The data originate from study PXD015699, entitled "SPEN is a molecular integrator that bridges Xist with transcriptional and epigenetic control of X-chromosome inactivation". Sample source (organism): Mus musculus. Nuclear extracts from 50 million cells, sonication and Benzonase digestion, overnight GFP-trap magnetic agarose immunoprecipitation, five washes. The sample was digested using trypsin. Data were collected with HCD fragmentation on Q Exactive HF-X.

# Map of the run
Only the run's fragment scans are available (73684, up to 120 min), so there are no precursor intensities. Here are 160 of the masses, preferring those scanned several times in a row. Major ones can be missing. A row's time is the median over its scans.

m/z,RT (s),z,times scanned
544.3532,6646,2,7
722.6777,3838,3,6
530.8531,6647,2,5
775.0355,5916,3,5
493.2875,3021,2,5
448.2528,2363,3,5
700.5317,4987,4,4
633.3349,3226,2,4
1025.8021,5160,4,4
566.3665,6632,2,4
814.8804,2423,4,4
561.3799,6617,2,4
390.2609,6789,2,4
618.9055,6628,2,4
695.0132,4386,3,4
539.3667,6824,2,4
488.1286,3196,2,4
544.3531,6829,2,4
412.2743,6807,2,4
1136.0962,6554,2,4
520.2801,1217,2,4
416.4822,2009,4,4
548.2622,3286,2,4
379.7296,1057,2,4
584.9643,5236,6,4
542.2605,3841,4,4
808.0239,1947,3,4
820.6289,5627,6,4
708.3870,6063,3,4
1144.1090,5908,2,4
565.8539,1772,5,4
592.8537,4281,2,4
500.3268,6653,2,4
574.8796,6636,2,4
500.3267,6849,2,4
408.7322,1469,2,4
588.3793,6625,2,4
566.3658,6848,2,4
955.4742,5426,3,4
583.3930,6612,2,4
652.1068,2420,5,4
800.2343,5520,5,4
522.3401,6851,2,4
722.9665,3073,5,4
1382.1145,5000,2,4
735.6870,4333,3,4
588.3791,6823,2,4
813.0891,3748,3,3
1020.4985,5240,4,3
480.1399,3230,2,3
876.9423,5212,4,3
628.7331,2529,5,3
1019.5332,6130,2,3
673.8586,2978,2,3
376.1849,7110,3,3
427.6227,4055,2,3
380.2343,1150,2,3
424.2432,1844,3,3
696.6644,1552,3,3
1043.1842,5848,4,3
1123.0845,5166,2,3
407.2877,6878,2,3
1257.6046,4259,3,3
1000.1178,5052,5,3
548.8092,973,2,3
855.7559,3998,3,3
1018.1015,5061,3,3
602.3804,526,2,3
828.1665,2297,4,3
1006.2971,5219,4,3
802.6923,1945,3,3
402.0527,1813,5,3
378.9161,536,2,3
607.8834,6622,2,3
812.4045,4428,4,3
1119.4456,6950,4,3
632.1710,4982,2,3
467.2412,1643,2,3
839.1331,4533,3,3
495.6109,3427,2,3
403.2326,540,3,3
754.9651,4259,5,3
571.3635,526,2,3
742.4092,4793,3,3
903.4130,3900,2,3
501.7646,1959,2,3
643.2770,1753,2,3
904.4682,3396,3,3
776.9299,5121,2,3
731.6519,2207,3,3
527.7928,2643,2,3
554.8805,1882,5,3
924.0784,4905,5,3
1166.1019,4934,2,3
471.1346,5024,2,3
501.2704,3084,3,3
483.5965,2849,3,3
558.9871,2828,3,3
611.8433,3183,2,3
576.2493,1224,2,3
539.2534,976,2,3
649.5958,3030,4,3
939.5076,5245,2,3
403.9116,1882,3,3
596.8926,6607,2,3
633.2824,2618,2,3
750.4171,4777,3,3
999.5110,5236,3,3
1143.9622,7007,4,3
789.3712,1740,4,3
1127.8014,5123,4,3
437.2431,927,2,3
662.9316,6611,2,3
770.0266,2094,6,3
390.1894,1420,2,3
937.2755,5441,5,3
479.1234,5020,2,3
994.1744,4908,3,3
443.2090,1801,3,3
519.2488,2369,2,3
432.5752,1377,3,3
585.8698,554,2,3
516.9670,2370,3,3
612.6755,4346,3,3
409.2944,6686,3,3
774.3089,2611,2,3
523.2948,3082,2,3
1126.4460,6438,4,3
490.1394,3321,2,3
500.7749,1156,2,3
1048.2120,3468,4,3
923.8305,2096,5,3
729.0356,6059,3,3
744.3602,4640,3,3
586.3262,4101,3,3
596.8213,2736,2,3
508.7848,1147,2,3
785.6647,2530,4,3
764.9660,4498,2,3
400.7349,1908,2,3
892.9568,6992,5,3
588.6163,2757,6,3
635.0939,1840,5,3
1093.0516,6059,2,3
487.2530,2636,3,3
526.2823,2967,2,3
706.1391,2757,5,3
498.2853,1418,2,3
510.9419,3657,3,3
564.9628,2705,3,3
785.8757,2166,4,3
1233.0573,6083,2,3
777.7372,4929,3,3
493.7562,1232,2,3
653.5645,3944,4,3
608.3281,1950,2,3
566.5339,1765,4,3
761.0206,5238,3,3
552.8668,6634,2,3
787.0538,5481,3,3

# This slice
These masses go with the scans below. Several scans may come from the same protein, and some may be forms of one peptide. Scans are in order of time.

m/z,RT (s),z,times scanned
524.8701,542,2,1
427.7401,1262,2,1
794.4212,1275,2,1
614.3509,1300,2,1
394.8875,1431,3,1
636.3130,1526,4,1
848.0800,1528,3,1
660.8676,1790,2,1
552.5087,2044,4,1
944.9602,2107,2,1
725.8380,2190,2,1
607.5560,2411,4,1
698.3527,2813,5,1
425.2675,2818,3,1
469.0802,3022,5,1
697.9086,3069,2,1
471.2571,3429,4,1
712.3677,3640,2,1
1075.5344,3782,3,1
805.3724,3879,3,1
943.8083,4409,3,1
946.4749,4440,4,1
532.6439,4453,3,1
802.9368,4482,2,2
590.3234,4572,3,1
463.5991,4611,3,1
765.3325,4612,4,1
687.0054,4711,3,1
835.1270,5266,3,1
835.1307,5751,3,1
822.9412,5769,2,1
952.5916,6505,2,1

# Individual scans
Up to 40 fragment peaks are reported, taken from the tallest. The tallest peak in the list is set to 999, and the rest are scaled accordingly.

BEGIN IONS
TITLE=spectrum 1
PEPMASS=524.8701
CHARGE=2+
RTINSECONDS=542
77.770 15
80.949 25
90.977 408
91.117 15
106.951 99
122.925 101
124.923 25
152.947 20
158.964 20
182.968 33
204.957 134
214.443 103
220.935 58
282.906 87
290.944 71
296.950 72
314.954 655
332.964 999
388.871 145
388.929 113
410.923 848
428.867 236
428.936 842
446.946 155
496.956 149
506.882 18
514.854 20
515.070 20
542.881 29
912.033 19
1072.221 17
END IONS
Fragment assignments: no assignments
Potential peptides: not identified

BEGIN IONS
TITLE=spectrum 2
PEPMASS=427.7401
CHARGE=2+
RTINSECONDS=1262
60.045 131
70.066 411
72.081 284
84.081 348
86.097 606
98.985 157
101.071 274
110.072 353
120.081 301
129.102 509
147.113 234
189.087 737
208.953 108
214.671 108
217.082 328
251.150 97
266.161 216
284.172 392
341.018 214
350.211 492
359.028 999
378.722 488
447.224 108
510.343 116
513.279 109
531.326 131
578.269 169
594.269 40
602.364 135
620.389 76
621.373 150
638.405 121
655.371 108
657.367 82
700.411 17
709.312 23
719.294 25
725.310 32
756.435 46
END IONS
Fragment assignments:
189.087: a2
86.097: imm L/I
129.102: y1-H2O
284.172: y2
110.072: imm H
84.081: imm K-NH3
217.082: b2
101.071: imm Q
147.113: y1
266.161: y2-H2O
621.373: y5-NH3
60.045: a1
638.405: y5
510.343: y4
Potential peptides: {"SEQLLHK": "probable, 95%"}
From: Dual specificity protein kinase TTK (Ttk, P35761)

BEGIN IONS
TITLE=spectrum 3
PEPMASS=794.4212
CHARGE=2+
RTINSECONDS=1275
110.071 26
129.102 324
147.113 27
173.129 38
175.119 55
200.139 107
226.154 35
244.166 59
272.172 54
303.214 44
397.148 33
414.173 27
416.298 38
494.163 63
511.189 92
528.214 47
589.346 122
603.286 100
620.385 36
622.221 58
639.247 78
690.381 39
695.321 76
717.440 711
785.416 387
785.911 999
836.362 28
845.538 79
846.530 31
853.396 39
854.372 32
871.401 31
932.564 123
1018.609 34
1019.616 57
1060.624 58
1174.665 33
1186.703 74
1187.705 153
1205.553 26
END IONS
Fragment assignments:
785.911: prec-NH3++
717.440: y6
785.416: prec-H2O++
129.102: y1-H2O
932.564: y8
511.189: b5-NH3
845.538: y7
639.247: b6-NH3
1060.624: y9
528.214: b5
303.214: y2
853.396: b8-H2O
416.298: y3
620.385: y5
226.154: internal KP
1174.665: y10
397.148: b4-NH3
854.372: b8-NH3
871.401: b8
414.173: b4
147.113: y1
Potential peptides: {"QGNNNQSKPGFLRK": "confident, 99%"}
From: RNA-binding protein 27 (Rbm27, Q5SFM8)

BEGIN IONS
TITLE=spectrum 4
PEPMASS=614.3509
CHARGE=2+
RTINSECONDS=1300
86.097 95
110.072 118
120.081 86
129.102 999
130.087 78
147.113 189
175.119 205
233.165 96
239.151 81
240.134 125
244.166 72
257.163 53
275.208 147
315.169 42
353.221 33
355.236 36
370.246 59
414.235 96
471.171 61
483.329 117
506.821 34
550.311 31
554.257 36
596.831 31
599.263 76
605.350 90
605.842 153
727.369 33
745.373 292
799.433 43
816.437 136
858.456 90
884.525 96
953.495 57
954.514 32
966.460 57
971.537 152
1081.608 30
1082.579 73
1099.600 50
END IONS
Fragment assignments:
129.102: y1-H2O
745.373: y6
147.113: y1
605.842: prec-NH3++
971.537: y8
275.208: y2
240.134: b2-NH3
483.329: b4
86.097: imm L/I
858.456: y7
605.350: prec-H2O++
239.151: b2-H2O
130.087: y1-NH3
599.263: internal PEEDK
1082.579: y9-NH3
471.171: internal PEED
370.246: b3
953.495: b8
257.163: b2
1099.600: y9
355.236: internal QLL
727.369: y6-H2O
353.221: b3-NH3
954.514: y8-NH3
Potential peptides: {"KQLLPEEDKK": "confident, 99%"}
From: Dual specificity protein kinase TTK (Ttk, P35761)

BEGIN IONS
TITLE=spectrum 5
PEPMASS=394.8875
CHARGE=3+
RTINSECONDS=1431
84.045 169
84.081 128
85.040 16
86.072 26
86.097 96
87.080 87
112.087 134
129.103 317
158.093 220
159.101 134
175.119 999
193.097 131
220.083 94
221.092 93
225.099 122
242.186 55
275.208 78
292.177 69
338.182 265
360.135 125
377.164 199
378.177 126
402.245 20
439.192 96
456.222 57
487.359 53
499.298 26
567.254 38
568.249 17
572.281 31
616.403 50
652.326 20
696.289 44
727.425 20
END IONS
Fragment assignments:
129.103: y1-H2O
84.045: imm E-H2O
84.081: imm K-NH3
225.099: b2
439.192: b4
86.097: imm L/I
275.208: y2
487.359: y4
616.403: y5
696.289: b6
567.254: b5
727.425: y6-NH3
Potential peptides: {"SHDVQEVLKK": "probable, 90%"}
From: RNA-binding protein 27 (Rbm27, Q5SFM8)

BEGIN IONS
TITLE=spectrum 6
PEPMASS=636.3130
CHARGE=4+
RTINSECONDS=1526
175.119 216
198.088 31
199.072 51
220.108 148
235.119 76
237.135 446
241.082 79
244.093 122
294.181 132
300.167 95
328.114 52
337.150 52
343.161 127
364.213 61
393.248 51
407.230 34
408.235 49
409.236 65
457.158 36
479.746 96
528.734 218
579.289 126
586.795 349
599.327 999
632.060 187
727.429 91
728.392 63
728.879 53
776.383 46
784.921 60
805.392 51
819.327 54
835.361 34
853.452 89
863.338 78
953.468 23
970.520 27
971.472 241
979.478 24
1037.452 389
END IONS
Fragment assignments:
599.327: y6
175.119: y1
632.060: prec-NH3++++
343.161: internal VEN
244.093: internal EN
300.167: y6++
727.429: y7
853.452: y15++
235.119: internal PH
728.392: y13++
364.213: y7++
784.921: y14++
819.327: b7-H2O
328.114: b3-NH3
805.392: y21+++
199.072: b2-NH3
776.383: y20+++
457.158: b4-NH3
835.361: b14-H2O++
198.088: b2-H2O
970.520: y17++
Potential peptides: {"QSEEEPHHLEEVENKKPGGNVR": "probable, 90%"}
From: Protein BEX4 (Bex4, Q9CWT2)

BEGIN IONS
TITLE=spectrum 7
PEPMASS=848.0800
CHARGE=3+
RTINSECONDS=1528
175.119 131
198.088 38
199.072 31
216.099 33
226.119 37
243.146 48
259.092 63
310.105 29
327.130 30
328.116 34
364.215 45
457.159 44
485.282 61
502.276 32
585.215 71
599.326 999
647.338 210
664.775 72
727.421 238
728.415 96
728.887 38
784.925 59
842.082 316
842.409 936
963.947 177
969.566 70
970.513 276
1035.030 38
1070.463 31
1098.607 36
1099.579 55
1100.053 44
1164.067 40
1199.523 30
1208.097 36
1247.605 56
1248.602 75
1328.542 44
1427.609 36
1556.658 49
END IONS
Same neutral mass as scan 6, at another charge and at about the same time. Shared peaks include that scan's y1, y6, y7, y7++, y14++ and y17++.
Fragment assignments:
599.326: y6
842.409: prec-NH3+++
842.082: prec-H2O+++
970.513: y17++
727.421: y7
963.947: b16-NH3++
175.119: y1
664.775: b11-NH3++
585.215: b5-H2O
969.566: y9
259.092: internal EE
485.282: y9++
784.925: y14++
1556.658: b13-NH3
243.146: internal NK
364.215: y7++
457.159: b4-NH3
1328.542: b11-NH3
1164.067: y20++
198.088: b2-H2O
1035.030: y18++
1427.609: b12-NH3
1098.607: y10
328.116: b3-NH3
216.099: b2
502.276: y5
199.072: b2-NH3
1070.463: b9-NH3
327.130: b3-H2O
Potential peptides: {"QSEEEPHHLEEVENKKPGGNVR": "probable, 90%"}
From: Protein BEX4 (Bex4, Q9CWT2)

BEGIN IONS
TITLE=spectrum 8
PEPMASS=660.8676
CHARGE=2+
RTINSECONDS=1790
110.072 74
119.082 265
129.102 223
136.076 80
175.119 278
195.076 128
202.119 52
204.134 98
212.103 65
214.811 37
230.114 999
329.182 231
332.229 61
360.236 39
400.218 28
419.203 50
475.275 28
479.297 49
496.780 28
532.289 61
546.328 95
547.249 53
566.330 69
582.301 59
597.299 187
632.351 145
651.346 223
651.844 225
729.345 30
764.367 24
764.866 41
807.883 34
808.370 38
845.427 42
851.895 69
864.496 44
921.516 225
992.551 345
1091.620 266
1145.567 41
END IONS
Fragment assignments:
230.114: b2
992.551: y10
1091.620: y11
329.182: b3
921.516: y9
129.102: y1-H2O
204.134: y2
566.330: y5
212.103: b2-H2O
332.229: y3
202.119: a2
479.297: y4
864.496: y8
400.218: b4
496.780: y10++
Potential peptides: {"TQVAGGQLSFKGK": "confident, 99%"}
From: Ran GTPase-activating protein 1 (Rangap1, P46061)

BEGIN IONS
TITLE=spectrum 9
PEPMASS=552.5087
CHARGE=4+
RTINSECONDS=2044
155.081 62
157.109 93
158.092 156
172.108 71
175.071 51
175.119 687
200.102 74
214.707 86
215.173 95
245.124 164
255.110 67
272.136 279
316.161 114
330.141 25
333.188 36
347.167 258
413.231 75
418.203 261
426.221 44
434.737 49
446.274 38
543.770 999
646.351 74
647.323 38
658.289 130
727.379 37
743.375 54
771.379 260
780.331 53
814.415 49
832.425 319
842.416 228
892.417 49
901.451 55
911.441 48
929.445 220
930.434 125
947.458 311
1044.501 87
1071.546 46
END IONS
Fragment assignments: no assignments
Potential peptides: not identified
Some peaks fit a peptide that may have been co-isolated: RDWEAIASR/2 at m/z 552.28, with y1 175.119, b2 272.136, y3 333.188, y4 446.274, y6 646.351, b6 771.379, b7 842.416, b8 929.445, y8 947.458

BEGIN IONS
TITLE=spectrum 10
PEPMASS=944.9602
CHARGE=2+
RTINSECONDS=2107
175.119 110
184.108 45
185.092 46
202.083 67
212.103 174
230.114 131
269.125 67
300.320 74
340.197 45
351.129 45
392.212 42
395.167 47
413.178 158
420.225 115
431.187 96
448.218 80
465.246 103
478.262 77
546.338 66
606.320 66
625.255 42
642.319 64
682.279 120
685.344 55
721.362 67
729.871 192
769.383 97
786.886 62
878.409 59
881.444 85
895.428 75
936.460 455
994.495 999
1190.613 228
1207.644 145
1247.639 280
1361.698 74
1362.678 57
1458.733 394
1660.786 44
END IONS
Fragment assignments:
994.495: y8
1458.733: y13
1247.639: y11
1190.613: y10
729.871: y13++
212.103: b2-H2O
413.178: b4-H2O
230.114: b2
682.279: b7-NH3
175.119: y1
465.246: internal PNGPV
769.383: y6
431.187: b4
478.262: y4
895.428: b9
202.083: internal SN
721.362: y13-NH3++
269.125: internal PNG
606.320: y5
786.886: y14++
625.255: b6-NH3
Potential peptides: {"QTSNPNGPVPQYQTTTR": "confident, 99%"}
From: Plakophilin-4 (Pkp4, Q68FH0)

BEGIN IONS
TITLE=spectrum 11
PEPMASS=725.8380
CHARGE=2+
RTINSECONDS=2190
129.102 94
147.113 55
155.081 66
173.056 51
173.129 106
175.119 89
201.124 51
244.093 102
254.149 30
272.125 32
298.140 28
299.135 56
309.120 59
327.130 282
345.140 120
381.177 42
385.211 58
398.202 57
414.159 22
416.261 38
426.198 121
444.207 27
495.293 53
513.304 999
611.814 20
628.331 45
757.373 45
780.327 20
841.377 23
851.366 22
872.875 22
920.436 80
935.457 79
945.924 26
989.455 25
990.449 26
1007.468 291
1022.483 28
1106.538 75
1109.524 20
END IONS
Fragment assignments:
513.304: y5
1007.468: y9
327.130: b4-H2O
426.198: b5-H2O
345.140: b4
244.093: b3
129.102: y1-H2O
920.436: y8
1106.538: y10
147.113: y1
495.293: y5-H2O
201.124: y2-NH3
173.056: b2
757.373: y7
628.331: y6
444.207: b5
990.449: y9-NH3
989.455: y9-H2O
Potential peptides: {"GDATVSYEDPPTAK": "confident, 99%"}
From: RNA-binding protein EWS (Ewsr1, Q61545)

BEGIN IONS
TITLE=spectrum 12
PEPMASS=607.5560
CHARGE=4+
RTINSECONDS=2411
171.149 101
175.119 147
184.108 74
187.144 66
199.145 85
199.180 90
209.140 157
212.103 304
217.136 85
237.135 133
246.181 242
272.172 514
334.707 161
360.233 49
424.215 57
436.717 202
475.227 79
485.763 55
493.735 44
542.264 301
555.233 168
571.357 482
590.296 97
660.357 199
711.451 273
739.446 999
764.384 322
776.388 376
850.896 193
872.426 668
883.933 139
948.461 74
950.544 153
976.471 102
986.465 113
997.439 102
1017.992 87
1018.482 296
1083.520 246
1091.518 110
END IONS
Fragment assignments:
1018.482: b19-NH3++
246.181: y2
555.233: b10++
209.140: a2
883.933: b16++
237.135: b2
1091.518: b20++
976.471: b18++
1017.992: b19-H2O++
Potential peptides: {"HVDRNEGGEDVGRFVVQGTEVK": "possible, 60%"}
From: Protein BEX4 (Bex4, Q9CWT2), if the peptide is right
Apparently also in the isolation window: SRITLPAPNPDHVGGYK/3 at m/z 607.99, with b5 571.357, b7 739.446, y8 872.426, b9 950.544, y9 986.465, y10 1083.520

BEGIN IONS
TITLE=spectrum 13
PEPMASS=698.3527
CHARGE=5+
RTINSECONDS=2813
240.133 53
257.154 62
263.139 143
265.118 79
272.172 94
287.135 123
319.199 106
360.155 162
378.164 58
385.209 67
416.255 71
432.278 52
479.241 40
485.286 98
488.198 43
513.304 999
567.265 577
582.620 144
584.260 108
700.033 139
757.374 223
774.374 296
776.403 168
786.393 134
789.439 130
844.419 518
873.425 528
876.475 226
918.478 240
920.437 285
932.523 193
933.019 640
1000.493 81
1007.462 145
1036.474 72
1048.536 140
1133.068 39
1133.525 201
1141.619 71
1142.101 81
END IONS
Relative to scan 11, this peptide measures about 2037.07 Da heavier. Recurring here: that scan's y5, y7, y8 and y9.
Fragment assignments:
513.304: y5
920.437: y8
757.374: y7
1007.462: y9
287.135: b3
319.199: y3
416.255: y4
257.154: y5++
479.241: internal PMIH
Potential peptides: {"TGQPMIHIYLDKETGKPKGDATVSYEDPPTAK": "possible, 60%"}
From: RNA-binding protein EWS (Ewsr1, Q61545), if the peptide is right
Apparently also in the isolation window: YVDEKDVAKPSEEEQKELDEITAK/4 at m/z 699.10, with b2 263.139, b3 378.164, y7 789.439, y8 918.478, b9 1048.536

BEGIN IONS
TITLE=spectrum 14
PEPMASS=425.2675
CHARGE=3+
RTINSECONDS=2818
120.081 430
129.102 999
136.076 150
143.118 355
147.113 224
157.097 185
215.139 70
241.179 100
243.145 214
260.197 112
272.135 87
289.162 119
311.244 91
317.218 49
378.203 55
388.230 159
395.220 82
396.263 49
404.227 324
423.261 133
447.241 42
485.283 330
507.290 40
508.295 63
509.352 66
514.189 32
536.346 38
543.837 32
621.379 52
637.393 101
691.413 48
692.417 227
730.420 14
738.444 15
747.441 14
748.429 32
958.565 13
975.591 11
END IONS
Fragment assignments:
129.102: y1-H2O
143.118: a2
147.113: y1
136.076: imm Y
423.261: y3
260.197: y2
637.393: b6
509.352: b5
378.203: internal TIY
396.263: b4
536.346: y4
543.837: y9-NH3++
748.429: y6-NH3
738.444: b7
747.441: y6-H2O
958.565: y8-NH3
975.591: y8
Potential peptides: {"GLKPIQTIYLK": "confident, 99%"}
From: Dual specificity protein kinase TTK (Ttk, P35761)

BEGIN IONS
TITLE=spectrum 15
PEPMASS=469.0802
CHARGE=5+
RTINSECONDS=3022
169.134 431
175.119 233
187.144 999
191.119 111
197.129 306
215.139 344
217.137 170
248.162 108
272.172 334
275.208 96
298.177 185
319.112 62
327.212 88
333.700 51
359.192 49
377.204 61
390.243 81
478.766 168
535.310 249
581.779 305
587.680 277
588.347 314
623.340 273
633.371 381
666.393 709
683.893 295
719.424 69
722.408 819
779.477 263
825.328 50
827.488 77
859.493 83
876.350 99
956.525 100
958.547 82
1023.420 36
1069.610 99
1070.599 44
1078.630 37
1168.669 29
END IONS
Fragment assignments:
666.393: b6
633.371: y11++
272.172: y2
683.893: y12++
779.477: b7
535.310: y9++
175.119: y1
298.177: internal PVT
478.766: y8++
956.525: y8
1069.610: y9
327.212: b3
859.493: b8-NH3
390.243: b7++
827.488: y7
333.700: b6++
1168.669: y10
Potential peptides: {"GLRPLELPVTPVIEQGNKKPR": "confident, 99%"}
From: Spindlin interactor and repressor of chromatin-binding protein (Spindoc, Q05AH6)

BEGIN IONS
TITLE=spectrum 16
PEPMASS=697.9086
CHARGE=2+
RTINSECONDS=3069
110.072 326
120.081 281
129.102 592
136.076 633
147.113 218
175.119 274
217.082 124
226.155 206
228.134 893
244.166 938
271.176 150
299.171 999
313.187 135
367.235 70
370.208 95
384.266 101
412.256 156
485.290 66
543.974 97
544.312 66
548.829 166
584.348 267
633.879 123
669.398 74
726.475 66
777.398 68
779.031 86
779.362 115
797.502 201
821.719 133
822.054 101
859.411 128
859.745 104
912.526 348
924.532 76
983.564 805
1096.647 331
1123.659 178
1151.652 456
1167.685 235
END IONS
Fragment assignments:
299.171: b4
244.166: y2
228.134: b3
983.564: y10
129.102: y1-H2O
1151.652: b13
912.526: y9
1096.647: y11
584.348: y12++
1167.685: y12
147.113: y1
226.155: y2-H2O
797.502: y8
1123.659: a13
548.829: y11++
412.256: b5
271.176: a4
633.879: y13++
924.532: b10
669.398: y14++
Potential peptides: {"GAVAIADAVRGGLPK": "confident, 99%"}
From: Ran GTPase-activating protein 1 (Rangap1, P46061)

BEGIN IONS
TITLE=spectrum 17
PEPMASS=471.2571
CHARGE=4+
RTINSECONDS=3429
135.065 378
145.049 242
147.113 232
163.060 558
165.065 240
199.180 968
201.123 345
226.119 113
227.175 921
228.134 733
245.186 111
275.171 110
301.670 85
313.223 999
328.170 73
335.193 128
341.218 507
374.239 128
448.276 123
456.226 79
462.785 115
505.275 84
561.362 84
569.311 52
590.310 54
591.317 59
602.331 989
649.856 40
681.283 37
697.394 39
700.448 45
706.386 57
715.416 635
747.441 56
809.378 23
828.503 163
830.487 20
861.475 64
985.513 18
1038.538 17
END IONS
Fragment assignments:
201.123: a2
147.113: y1
335.193: y3
448.276: y4
561.362: y5
861.475: y7
706.386: y12++
747.441: y6
590.310: y15+++
Potential peptides: {"LDIEHGEKVNWLLSTK": "probable, 90%"}
From: WD repeat-containing protein 53 (Wdr53, Q9DB94)
Apparently also in the isolation window: ILLPMVQK/2 at m/z 471.30, with b2 227.175, y2 275.171, y3 374.239, y5 602.331, y6 715.416, y7 828.503

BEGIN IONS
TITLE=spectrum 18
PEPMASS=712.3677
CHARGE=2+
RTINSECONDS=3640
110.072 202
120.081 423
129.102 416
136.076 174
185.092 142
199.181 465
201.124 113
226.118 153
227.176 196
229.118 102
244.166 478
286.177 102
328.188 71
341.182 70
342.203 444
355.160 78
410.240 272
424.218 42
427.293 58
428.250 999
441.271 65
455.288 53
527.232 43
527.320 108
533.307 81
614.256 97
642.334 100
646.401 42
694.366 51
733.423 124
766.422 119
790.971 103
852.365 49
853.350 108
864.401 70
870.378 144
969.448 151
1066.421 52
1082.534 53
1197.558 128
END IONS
Fragment assignments:
199.181: a2
342.203: b3
129.102: y1-H2O
227.176: b2
136.076: imm Y
969.448: y8
870.378: y7
1197.558: y10
853.350: y7-NH3
614.256: y5
328.188: internal DLV
441.271: internal LDLV
427.293: a4
455.288: b4
1082.534: y9
852.365: y7-H2O
527.232: y4
424.218: y3
Potential peptides: {"LLDLVQQSCNYK": "confident, 99%"}
From: NHP2-like protein 1 (Snu13, Q9D0T1)

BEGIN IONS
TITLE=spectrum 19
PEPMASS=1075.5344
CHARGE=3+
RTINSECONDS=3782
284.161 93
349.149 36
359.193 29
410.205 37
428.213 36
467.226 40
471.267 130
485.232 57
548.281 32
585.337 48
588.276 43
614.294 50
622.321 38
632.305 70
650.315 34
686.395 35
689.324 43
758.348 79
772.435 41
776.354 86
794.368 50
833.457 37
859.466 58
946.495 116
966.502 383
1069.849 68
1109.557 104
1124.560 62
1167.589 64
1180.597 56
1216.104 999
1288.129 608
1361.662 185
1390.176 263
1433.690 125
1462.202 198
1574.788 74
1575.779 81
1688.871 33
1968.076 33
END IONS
Fragment assignments:
1216.104: y23++
1288.129: y25++
966.502: y18++
1390.176: y27++
1462.202: y29++
1361.662: y26++
471.267: y4
1433.690: y28++
946.495: y9
1109.557: y10
284.161: b3-H2O
776.354: b9-H2O
1575.779: y15-NH3 13C
1574.788: y15-NH3
632.305: b7-H2O
1069.849: prec-NH3+++
1167.589: y22++
859.466: y8
485.232: b6-H2O
1180.597: y11
794.368: b9
689.324: b8-H2O
772.435: y7
622.321: a7
349.149: internal GSGF
428.213: b5-H2O
650.315: b7
1688.871: y16
359.193: b4
Potential peptides: {"TSLGSGFGSPSVTDSRPLNPSAYSSSTLPAQR": "probable, 90%"}
From: Plakophilin-4 (Pkp4, Q68FH0)

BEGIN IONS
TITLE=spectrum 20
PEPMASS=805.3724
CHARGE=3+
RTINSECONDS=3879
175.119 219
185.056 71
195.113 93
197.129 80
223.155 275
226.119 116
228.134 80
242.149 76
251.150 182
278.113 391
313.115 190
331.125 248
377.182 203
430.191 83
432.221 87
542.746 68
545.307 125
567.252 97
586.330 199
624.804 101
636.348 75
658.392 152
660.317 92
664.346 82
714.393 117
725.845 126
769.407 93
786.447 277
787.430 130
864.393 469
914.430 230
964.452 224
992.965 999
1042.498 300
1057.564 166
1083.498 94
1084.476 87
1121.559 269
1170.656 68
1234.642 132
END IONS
Fragment assignments:
992.965: y18++
864.393: y15++
278.113: internal NY
1042.498: y19++
331.125: b3
964.452: b9
175.119: y1
377.182: internal VNY
313.115: b3-H2O
725.845: y13++
624.804: y11++
567.252: y5
660.317: y12++
430.191: b4
228.134: internal QV
185.056: b2-H2O
Potential peptides: {"DSQVGTVNYMAPEAIRDMSSSR": "probable, 90%"}
From: Dual specificity protein kinase TTK (Ttk, P35761)

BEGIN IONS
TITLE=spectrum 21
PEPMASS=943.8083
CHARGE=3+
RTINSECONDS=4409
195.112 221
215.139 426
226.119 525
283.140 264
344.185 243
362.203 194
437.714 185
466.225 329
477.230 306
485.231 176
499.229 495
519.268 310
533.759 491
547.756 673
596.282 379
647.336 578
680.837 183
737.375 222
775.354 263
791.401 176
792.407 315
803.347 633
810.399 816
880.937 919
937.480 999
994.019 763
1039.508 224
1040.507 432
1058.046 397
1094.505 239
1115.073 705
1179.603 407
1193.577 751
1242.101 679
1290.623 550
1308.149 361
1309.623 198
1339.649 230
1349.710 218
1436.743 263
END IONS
Fragment assignments:
937.480: y18++
880.937: y17++
994.019: y19++
1115.073: y21++
215.139: b2
1058.046: y20++
1308.149: y24++
519.268: y4
344.185: b3
1339.649: b12-NH3
737.375: y14++
680.837: y13++
Potential peptides: {"TLEEQNQLLSAELGGLRAQSGDASWR": "probable, 90%"}
From: Nestin (Nes, Q6P5H2)
Apparently also in the isolation window: YGPQYGHPPPPPPPPDYGPHADSPVLMVYGLDQSK/4 at m/z 943.46, with y3 362.203, y4 477.230, y6 647.336, b7 803.347, y7 810.399, y9 1040.507, b10 1094.505, y12 1349.710, y13 1436.743

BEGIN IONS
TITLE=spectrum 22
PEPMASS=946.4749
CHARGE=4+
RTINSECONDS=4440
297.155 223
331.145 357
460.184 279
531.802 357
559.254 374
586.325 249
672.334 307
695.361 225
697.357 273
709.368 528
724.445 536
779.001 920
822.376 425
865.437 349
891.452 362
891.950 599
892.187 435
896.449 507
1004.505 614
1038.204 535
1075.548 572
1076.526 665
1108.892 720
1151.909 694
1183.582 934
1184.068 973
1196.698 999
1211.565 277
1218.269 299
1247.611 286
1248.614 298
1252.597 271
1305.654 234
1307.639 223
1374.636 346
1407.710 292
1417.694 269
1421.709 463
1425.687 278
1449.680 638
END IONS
Fragment assignments:
1183.582: y20++
1075.548: y27+++
709.368: b12++
822.376: y7
559.254: b5
331.145: b3
672.334: b6
1407.710: b24++
460.184: b4
1425.687: y12
1211.565: y10
1307.639: y11-NH3
Potential peptides: {"MAQEVLTHLKEHPDAWTRVDTILEFSQNMNTK": "probable, 90%"}
From: Exportin-1 (Xpo1, Q6P5F9)

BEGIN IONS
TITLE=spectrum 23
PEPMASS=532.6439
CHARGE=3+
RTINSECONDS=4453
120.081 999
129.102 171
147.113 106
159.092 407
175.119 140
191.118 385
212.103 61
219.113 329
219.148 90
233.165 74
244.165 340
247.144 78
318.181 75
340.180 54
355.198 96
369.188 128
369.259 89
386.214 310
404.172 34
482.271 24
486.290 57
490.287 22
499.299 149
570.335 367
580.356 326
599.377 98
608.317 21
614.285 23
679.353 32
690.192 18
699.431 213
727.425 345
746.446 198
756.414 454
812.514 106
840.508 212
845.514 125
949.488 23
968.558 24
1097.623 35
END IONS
Fragment assignments:
120.081: imm F
756.414: y6
159.092: imm W
570.335: y5
727.425: b6
580.356: b5
386.214: y3
699.431: a6
840.508: b7
499.299: y4
175.119: y1
369.188: y3-NH3
812.514: a7
369.259: b3
212.103: internal PN
1097.623: b9
482.271: y4-NH3
Potential peptides: {"RLVPNFLWAIPNR": "confident, 99%"}
From: Protein BEX4 (Bex4, Q9CWT2)

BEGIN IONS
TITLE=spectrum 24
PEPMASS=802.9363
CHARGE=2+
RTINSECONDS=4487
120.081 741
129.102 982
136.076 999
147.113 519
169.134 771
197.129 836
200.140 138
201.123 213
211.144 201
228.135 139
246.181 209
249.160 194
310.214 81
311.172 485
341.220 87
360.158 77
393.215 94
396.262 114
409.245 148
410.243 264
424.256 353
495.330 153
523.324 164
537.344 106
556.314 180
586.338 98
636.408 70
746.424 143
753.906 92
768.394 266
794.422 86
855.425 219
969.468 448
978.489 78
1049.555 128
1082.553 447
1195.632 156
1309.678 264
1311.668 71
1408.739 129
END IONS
Fragment assignments:
136.076: imm Y
129.102: y1-H2O
197.129: b2
169.134: a2
120.081: imm F
147.113: y1
311.172: internal PVN
969.468: y8
1082.553: y9
424.256: internal PVNL
768.394: y6
1309.678: y11
410.243: b4
855.425: y7
246.181: y2
556.314: y4
523.324: b5
1195.632: y10
495.330: a5
409.245: y3
228.135: internal NL
200.140: internal NL-CO
1408.739: y12
1049.555: b10
393.215: b4-NH3
341.220: internal NLL
794.422: prec-NH3++
360.158: internal PDF
636.408: b6
Potential peptides: {"VPVNLLNSPDFYVK": "confident, 99%"}
From: Dual specificity protein kinase TTK (Ttk, P35761)

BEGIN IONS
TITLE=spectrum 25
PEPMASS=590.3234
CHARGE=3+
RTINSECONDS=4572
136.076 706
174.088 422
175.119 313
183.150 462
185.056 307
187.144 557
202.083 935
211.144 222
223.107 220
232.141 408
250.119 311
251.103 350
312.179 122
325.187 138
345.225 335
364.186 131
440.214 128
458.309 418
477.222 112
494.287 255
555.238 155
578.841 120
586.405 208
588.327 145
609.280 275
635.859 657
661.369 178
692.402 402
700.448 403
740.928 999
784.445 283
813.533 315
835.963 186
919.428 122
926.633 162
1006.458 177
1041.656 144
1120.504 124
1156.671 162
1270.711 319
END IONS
Fragment assignments:
740.928: y13++
202.083: b2
635.859: y11++
183.150: internal PL-CO
174.088: a2
458.309: y4
232.141: y2
700.448: y6
692.402: y12++
345.225: y3
1270.711: y11
813.533: y7
175.119: y1
185.056: b2-NH3
784.445: y14++
494.287: y13+++
211.144: internal PL
586.405: y5
1156.671: y10
555.238: internal PLNDD
325.187: internal PLN
440.214: internal PLND
578.841: y10++
Potential peptides: {"NSSPLNDDLLNKLIGR": "confident, 99%"}
From: Dual specificity protein kinase TTK (Ttk, P35761)

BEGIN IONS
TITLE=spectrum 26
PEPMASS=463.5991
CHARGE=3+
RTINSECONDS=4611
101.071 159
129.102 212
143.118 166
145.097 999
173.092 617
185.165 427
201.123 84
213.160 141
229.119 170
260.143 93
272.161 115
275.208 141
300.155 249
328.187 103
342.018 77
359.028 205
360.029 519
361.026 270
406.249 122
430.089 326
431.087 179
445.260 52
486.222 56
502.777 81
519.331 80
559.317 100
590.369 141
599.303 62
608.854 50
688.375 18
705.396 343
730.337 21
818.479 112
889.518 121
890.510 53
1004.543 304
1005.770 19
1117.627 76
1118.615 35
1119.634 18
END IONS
Fragment assignments:
145.097: a2
173.092: b2
185.165: internal VL-CO
705.396: y6
1004.543: y9
300.155: internal LDA
129.102: y1-H2O
229.119: internal LD
275.208: y2
213.160: internal VL
590.369: y5
406.249: y3
889.518: y8
272.161: b3
818.479: y7
328.187: internal VLD
559.317: y10++
260.143: internal MK
201.123: internal LD-CO
502.777: y9++
519.331: y4
1117.627: y10
445.260: y8++
608.854: y11++
688.375: y6-NH3
Potential peptides: {"TAVLDAIDALMKK": "confident, 99%"}
From: Ran GTPase-activating protein 1 (Rangap1, P46061)

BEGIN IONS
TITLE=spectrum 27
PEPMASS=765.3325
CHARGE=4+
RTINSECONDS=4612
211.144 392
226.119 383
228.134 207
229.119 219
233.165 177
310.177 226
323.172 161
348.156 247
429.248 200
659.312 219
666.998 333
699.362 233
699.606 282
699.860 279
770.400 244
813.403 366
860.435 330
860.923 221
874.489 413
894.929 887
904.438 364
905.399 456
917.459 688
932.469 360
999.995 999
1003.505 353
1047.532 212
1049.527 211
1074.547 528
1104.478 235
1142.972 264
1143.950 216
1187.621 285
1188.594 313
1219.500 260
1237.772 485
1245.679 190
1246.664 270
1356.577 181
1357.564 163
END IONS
Fragment assignments: no assignments
Potential peptides: unidentified

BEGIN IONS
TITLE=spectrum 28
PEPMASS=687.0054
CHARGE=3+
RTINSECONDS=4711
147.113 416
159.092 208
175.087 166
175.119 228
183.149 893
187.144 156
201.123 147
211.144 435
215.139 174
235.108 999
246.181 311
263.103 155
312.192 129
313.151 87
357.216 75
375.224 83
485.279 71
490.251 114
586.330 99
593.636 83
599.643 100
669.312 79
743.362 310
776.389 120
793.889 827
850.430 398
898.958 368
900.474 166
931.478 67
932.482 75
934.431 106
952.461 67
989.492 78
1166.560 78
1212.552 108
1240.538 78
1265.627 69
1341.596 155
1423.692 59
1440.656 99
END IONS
Fragment assignments:
235.108: a2
183.149: internal PL-CO
793.889: y13++
211.144: internal PL
147.113: y1
850.430: y14++
898.958: y15++
246.181: y2
743.362: y12++
215.139: internal LT
187.144: internal LT-CO
263.103: b2
312.192: internal PLT
490.251: y4
599.643: y15+++
375.224: y3
1166.560: y9
357.216: y3-H2O
1265.627: y10
Potential peptides: {"DFPLTGYVELRYDDEVK": "confident, 99%"}
From: NADH dehydrogenase [ubiquinone] iron-sulfur protein 3, mitochondrial (Ndufs3, Q9DCT2)

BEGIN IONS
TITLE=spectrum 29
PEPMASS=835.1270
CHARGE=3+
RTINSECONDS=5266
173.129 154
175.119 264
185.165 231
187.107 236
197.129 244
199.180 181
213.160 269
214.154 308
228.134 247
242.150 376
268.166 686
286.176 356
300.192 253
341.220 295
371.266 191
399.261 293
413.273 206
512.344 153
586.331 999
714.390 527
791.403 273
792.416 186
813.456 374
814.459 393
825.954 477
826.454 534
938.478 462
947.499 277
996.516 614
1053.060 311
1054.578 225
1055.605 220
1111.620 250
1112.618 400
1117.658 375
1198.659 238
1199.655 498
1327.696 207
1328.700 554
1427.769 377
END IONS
Fragment assignments:
268.166: b3-H2O
996.516: y18++
938.478: y17-NH3++
1117.658: y10
286.176: b3
1053.060: y19++
341.220: internal IVQ
399.261: b4
300.192: internal SVL
187.107: b2
413.273: internal SVLI
371.266: a4
512.344: b5
Potential peptides: {"VSVLIVQQTDTSDPEKVVSAFLK": "possible, 60%"}
From: Ran GTPase-activating protein 1 (Rangap1, P46061), if the peptide is right

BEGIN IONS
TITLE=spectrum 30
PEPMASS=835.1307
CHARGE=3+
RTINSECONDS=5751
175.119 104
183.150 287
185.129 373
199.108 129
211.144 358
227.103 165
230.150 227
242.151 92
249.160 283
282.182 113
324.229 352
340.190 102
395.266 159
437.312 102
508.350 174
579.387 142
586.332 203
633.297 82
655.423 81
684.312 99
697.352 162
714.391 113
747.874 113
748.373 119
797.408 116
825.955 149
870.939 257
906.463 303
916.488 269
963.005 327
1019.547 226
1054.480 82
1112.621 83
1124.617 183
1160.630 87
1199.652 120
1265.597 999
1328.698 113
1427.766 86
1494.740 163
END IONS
Fragment assignments:
1265.597: y12
185.129: b2
211.144: internal PL
324.229: internal PLL
963.005: y18++
906.463: y17++
183.150: internal PL-CO
870.939: y16++
230.150: internal TK
1019.547: y19++
1124.617: y21++
508.350: internal PLLLA
1494.740: y14
697.352: y13++
395.266: internal LAPL
579.387: b6
748.373: y14++ 13C
797.408: y15++
282.182: internal LAP
747.874: y14++
175.119: y1
437.312: internal PLLL
684.312: y6
242.151: internal GAL
633.297: y12++
655.423: internal PLLLAF
Potential peptides: {"ALAPLLLAFVTKPNGALETCSFAR": "confident, 99%"}
From: Ran GTPase-activating protein 1 (Rangap1, P46061)

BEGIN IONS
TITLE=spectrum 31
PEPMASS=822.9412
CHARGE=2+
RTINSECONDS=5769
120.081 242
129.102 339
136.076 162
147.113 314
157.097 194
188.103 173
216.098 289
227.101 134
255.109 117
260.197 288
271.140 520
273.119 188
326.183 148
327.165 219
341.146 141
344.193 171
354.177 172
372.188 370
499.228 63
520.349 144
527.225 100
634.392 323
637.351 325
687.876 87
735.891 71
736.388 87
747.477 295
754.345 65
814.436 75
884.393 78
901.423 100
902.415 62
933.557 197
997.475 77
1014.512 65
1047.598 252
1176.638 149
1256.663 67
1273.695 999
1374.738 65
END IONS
Fragment assignments:
1273.695: y10
271.140: b3
372.188: b4
129.102: a2
637.351: y10++
634.392: y5
147.113: y1
747.477: y6
216.098: internal NT
260.197: y2
1047.598: y8
120.081: imm F
933.557: y7
157.097: b2
273.119: internal GNT
188.103: internal NT-CO
354.177: b4-H2O
344.193: a4
1176.638: y9
520.349: y4
341.146: internal PEN
227.101: internal PE
255.109: internal GNT-H2O
527.225: internal PENW
687.876: y11++
736.388: y12-NH3++
814.436: prec-NH3++
735.891: y12-H2O++
1256.663: y10-NH3
1374.738: y11
Potential peptides: {"VGNTPENWLNFLLK": "confident, 99%"}
From: Dual specificity protein kinase TTK (Ttk, P35761)

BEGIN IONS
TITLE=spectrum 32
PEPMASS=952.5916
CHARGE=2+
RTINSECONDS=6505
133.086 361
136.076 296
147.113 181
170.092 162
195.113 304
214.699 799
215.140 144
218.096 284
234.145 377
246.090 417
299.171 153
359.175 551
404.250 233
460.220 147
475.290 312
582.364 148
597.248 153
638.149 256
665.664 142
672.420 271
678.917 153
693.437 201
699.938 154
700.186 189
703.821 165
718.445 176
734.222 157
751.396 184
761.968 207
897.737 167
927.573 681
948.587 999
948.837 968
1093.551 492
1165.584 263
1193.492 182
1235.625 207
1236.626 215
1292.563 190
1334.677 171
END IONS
Fragment assignments: no assignments
Potential peptides: unidentified

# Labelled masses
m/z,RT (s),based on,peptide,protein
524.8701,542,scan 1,unlabelled,-
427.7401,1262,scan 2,SEQLLHK,Ttk
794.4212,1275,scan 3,QGNNNQSKPGFLRK,Rbm27
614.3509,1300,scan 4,KQLLPEEDKK,Ttk
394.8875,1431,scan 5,SHDVQEVLKK,Rbm27
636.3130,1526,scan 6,QSEEEPHHLEEVENKKPGGNVR,Bex4
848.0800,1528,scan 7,QSEEEPHHLEEVENKKPGGNVR,Bex4
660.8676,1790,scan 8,TQVAGGQLSFKGK,Rangap1
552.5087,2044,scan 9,unlabelled,-
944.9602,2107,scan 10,QTSNPNGPVPQYQTTTR,Pkp4
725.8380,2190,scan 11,GDATVSYEDPPTAK,Ewsr1
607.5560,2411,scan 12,HVDRNEGGEDVGRFVVQGTEVK (uncertain),"Bex4, if the peptide is right"
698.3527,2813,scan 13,TGQPMIHIYLDKETGKPKGDATVSYEDPPTAK (uncertain),"Ewsr1, if the peptide is right"
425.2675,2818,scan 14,GLKPIQTIYLK,Ttk
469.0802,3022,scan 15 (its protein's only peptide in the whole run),GLRPLELPVTPVIEQGNKKPR,Spindoc (rests on one peptide)
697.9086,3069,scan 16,GAVAIADAVRGGLPK,Rangap1
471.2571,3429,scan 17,LDIEHGEKVNWLLSTK,Wdr53
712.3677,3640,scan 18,LLDLVQQSCNYK,Snu13
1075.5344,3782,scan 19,TSLGSGFGSPSVTDSRPLNPSAYSSSTLPAQR,Pkp4
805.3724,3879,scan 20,DSQVGTVNYMAPEAIRDMSSSR,Ttk
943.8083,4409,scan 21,TLEEQNQLLSAELGGLRAQSGDASWR,Nes
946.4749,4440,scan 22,MAQEVLTHLKEHPDAWTRVDTILEFSQNMNTK,Xpo1
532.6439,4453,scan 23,RLVPNFLWAIPNR,Bex4
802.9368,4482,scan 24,VPVNLLNSPDFYVK,Ttk
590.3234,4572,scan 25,NSSPLNDDLLNKLIGR,Ttk
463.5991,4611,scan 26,TAVLDAIDALMKK,Rangap1
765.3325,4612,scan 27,unlabelled,-
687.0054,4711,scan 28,DFPLTGYVELRYDDEVK,Ndufs3
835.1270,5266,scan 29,VSVLIVQQTDTSDPEKVVSAFLK (uncertain),"Rangap1, if the peptide is right"
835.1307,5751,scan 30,ALAPLLLAFVTKPNGALETCSFAR,Rangap1
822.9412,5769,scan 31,VGNTPENWLNFLLK,Ttk
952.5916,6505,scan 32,unlabelled,-

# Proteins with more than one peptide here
- Scans 2, 4, 14, 20, 24, 25 and 31: 7 peptides of Dual specificity protein kinase TTK (Ttk, P35761). These scans cover residues 54-67, 71-86, 158-164, 188-197, 270-283, 347-357 and 680-701 of its 856 residues.
- Scans 3 and 5: 2 peptides of RNA-binding protein 27 (Rbm27, Q5SFM8). These scans cover residues 581-594 and 807-816 of its 1060 residues.
- Scans 6, 7 and 23: 2 peptides of Protein BEX4 (Bex4, Q9CWT2). These scans cover residues 29-50 and 55-67 of its 118 residues. Scan 12 may belong here too.
- Scans 8, 16, 26 and 30: 4 peptides of Ran GTPase-activating protein 1 (Rangap1, P46061). These scans cover residues 16-28, 280-294, 490-502 and 556-579 of its 589 residues. Scan 29 may belong here too.
- Scans 10 and 19: 2 peptides of Plakophilin-4 (Pkp4, Q68FH0). These scans cover residues 238-269 and 294-310 of its 1190 residues.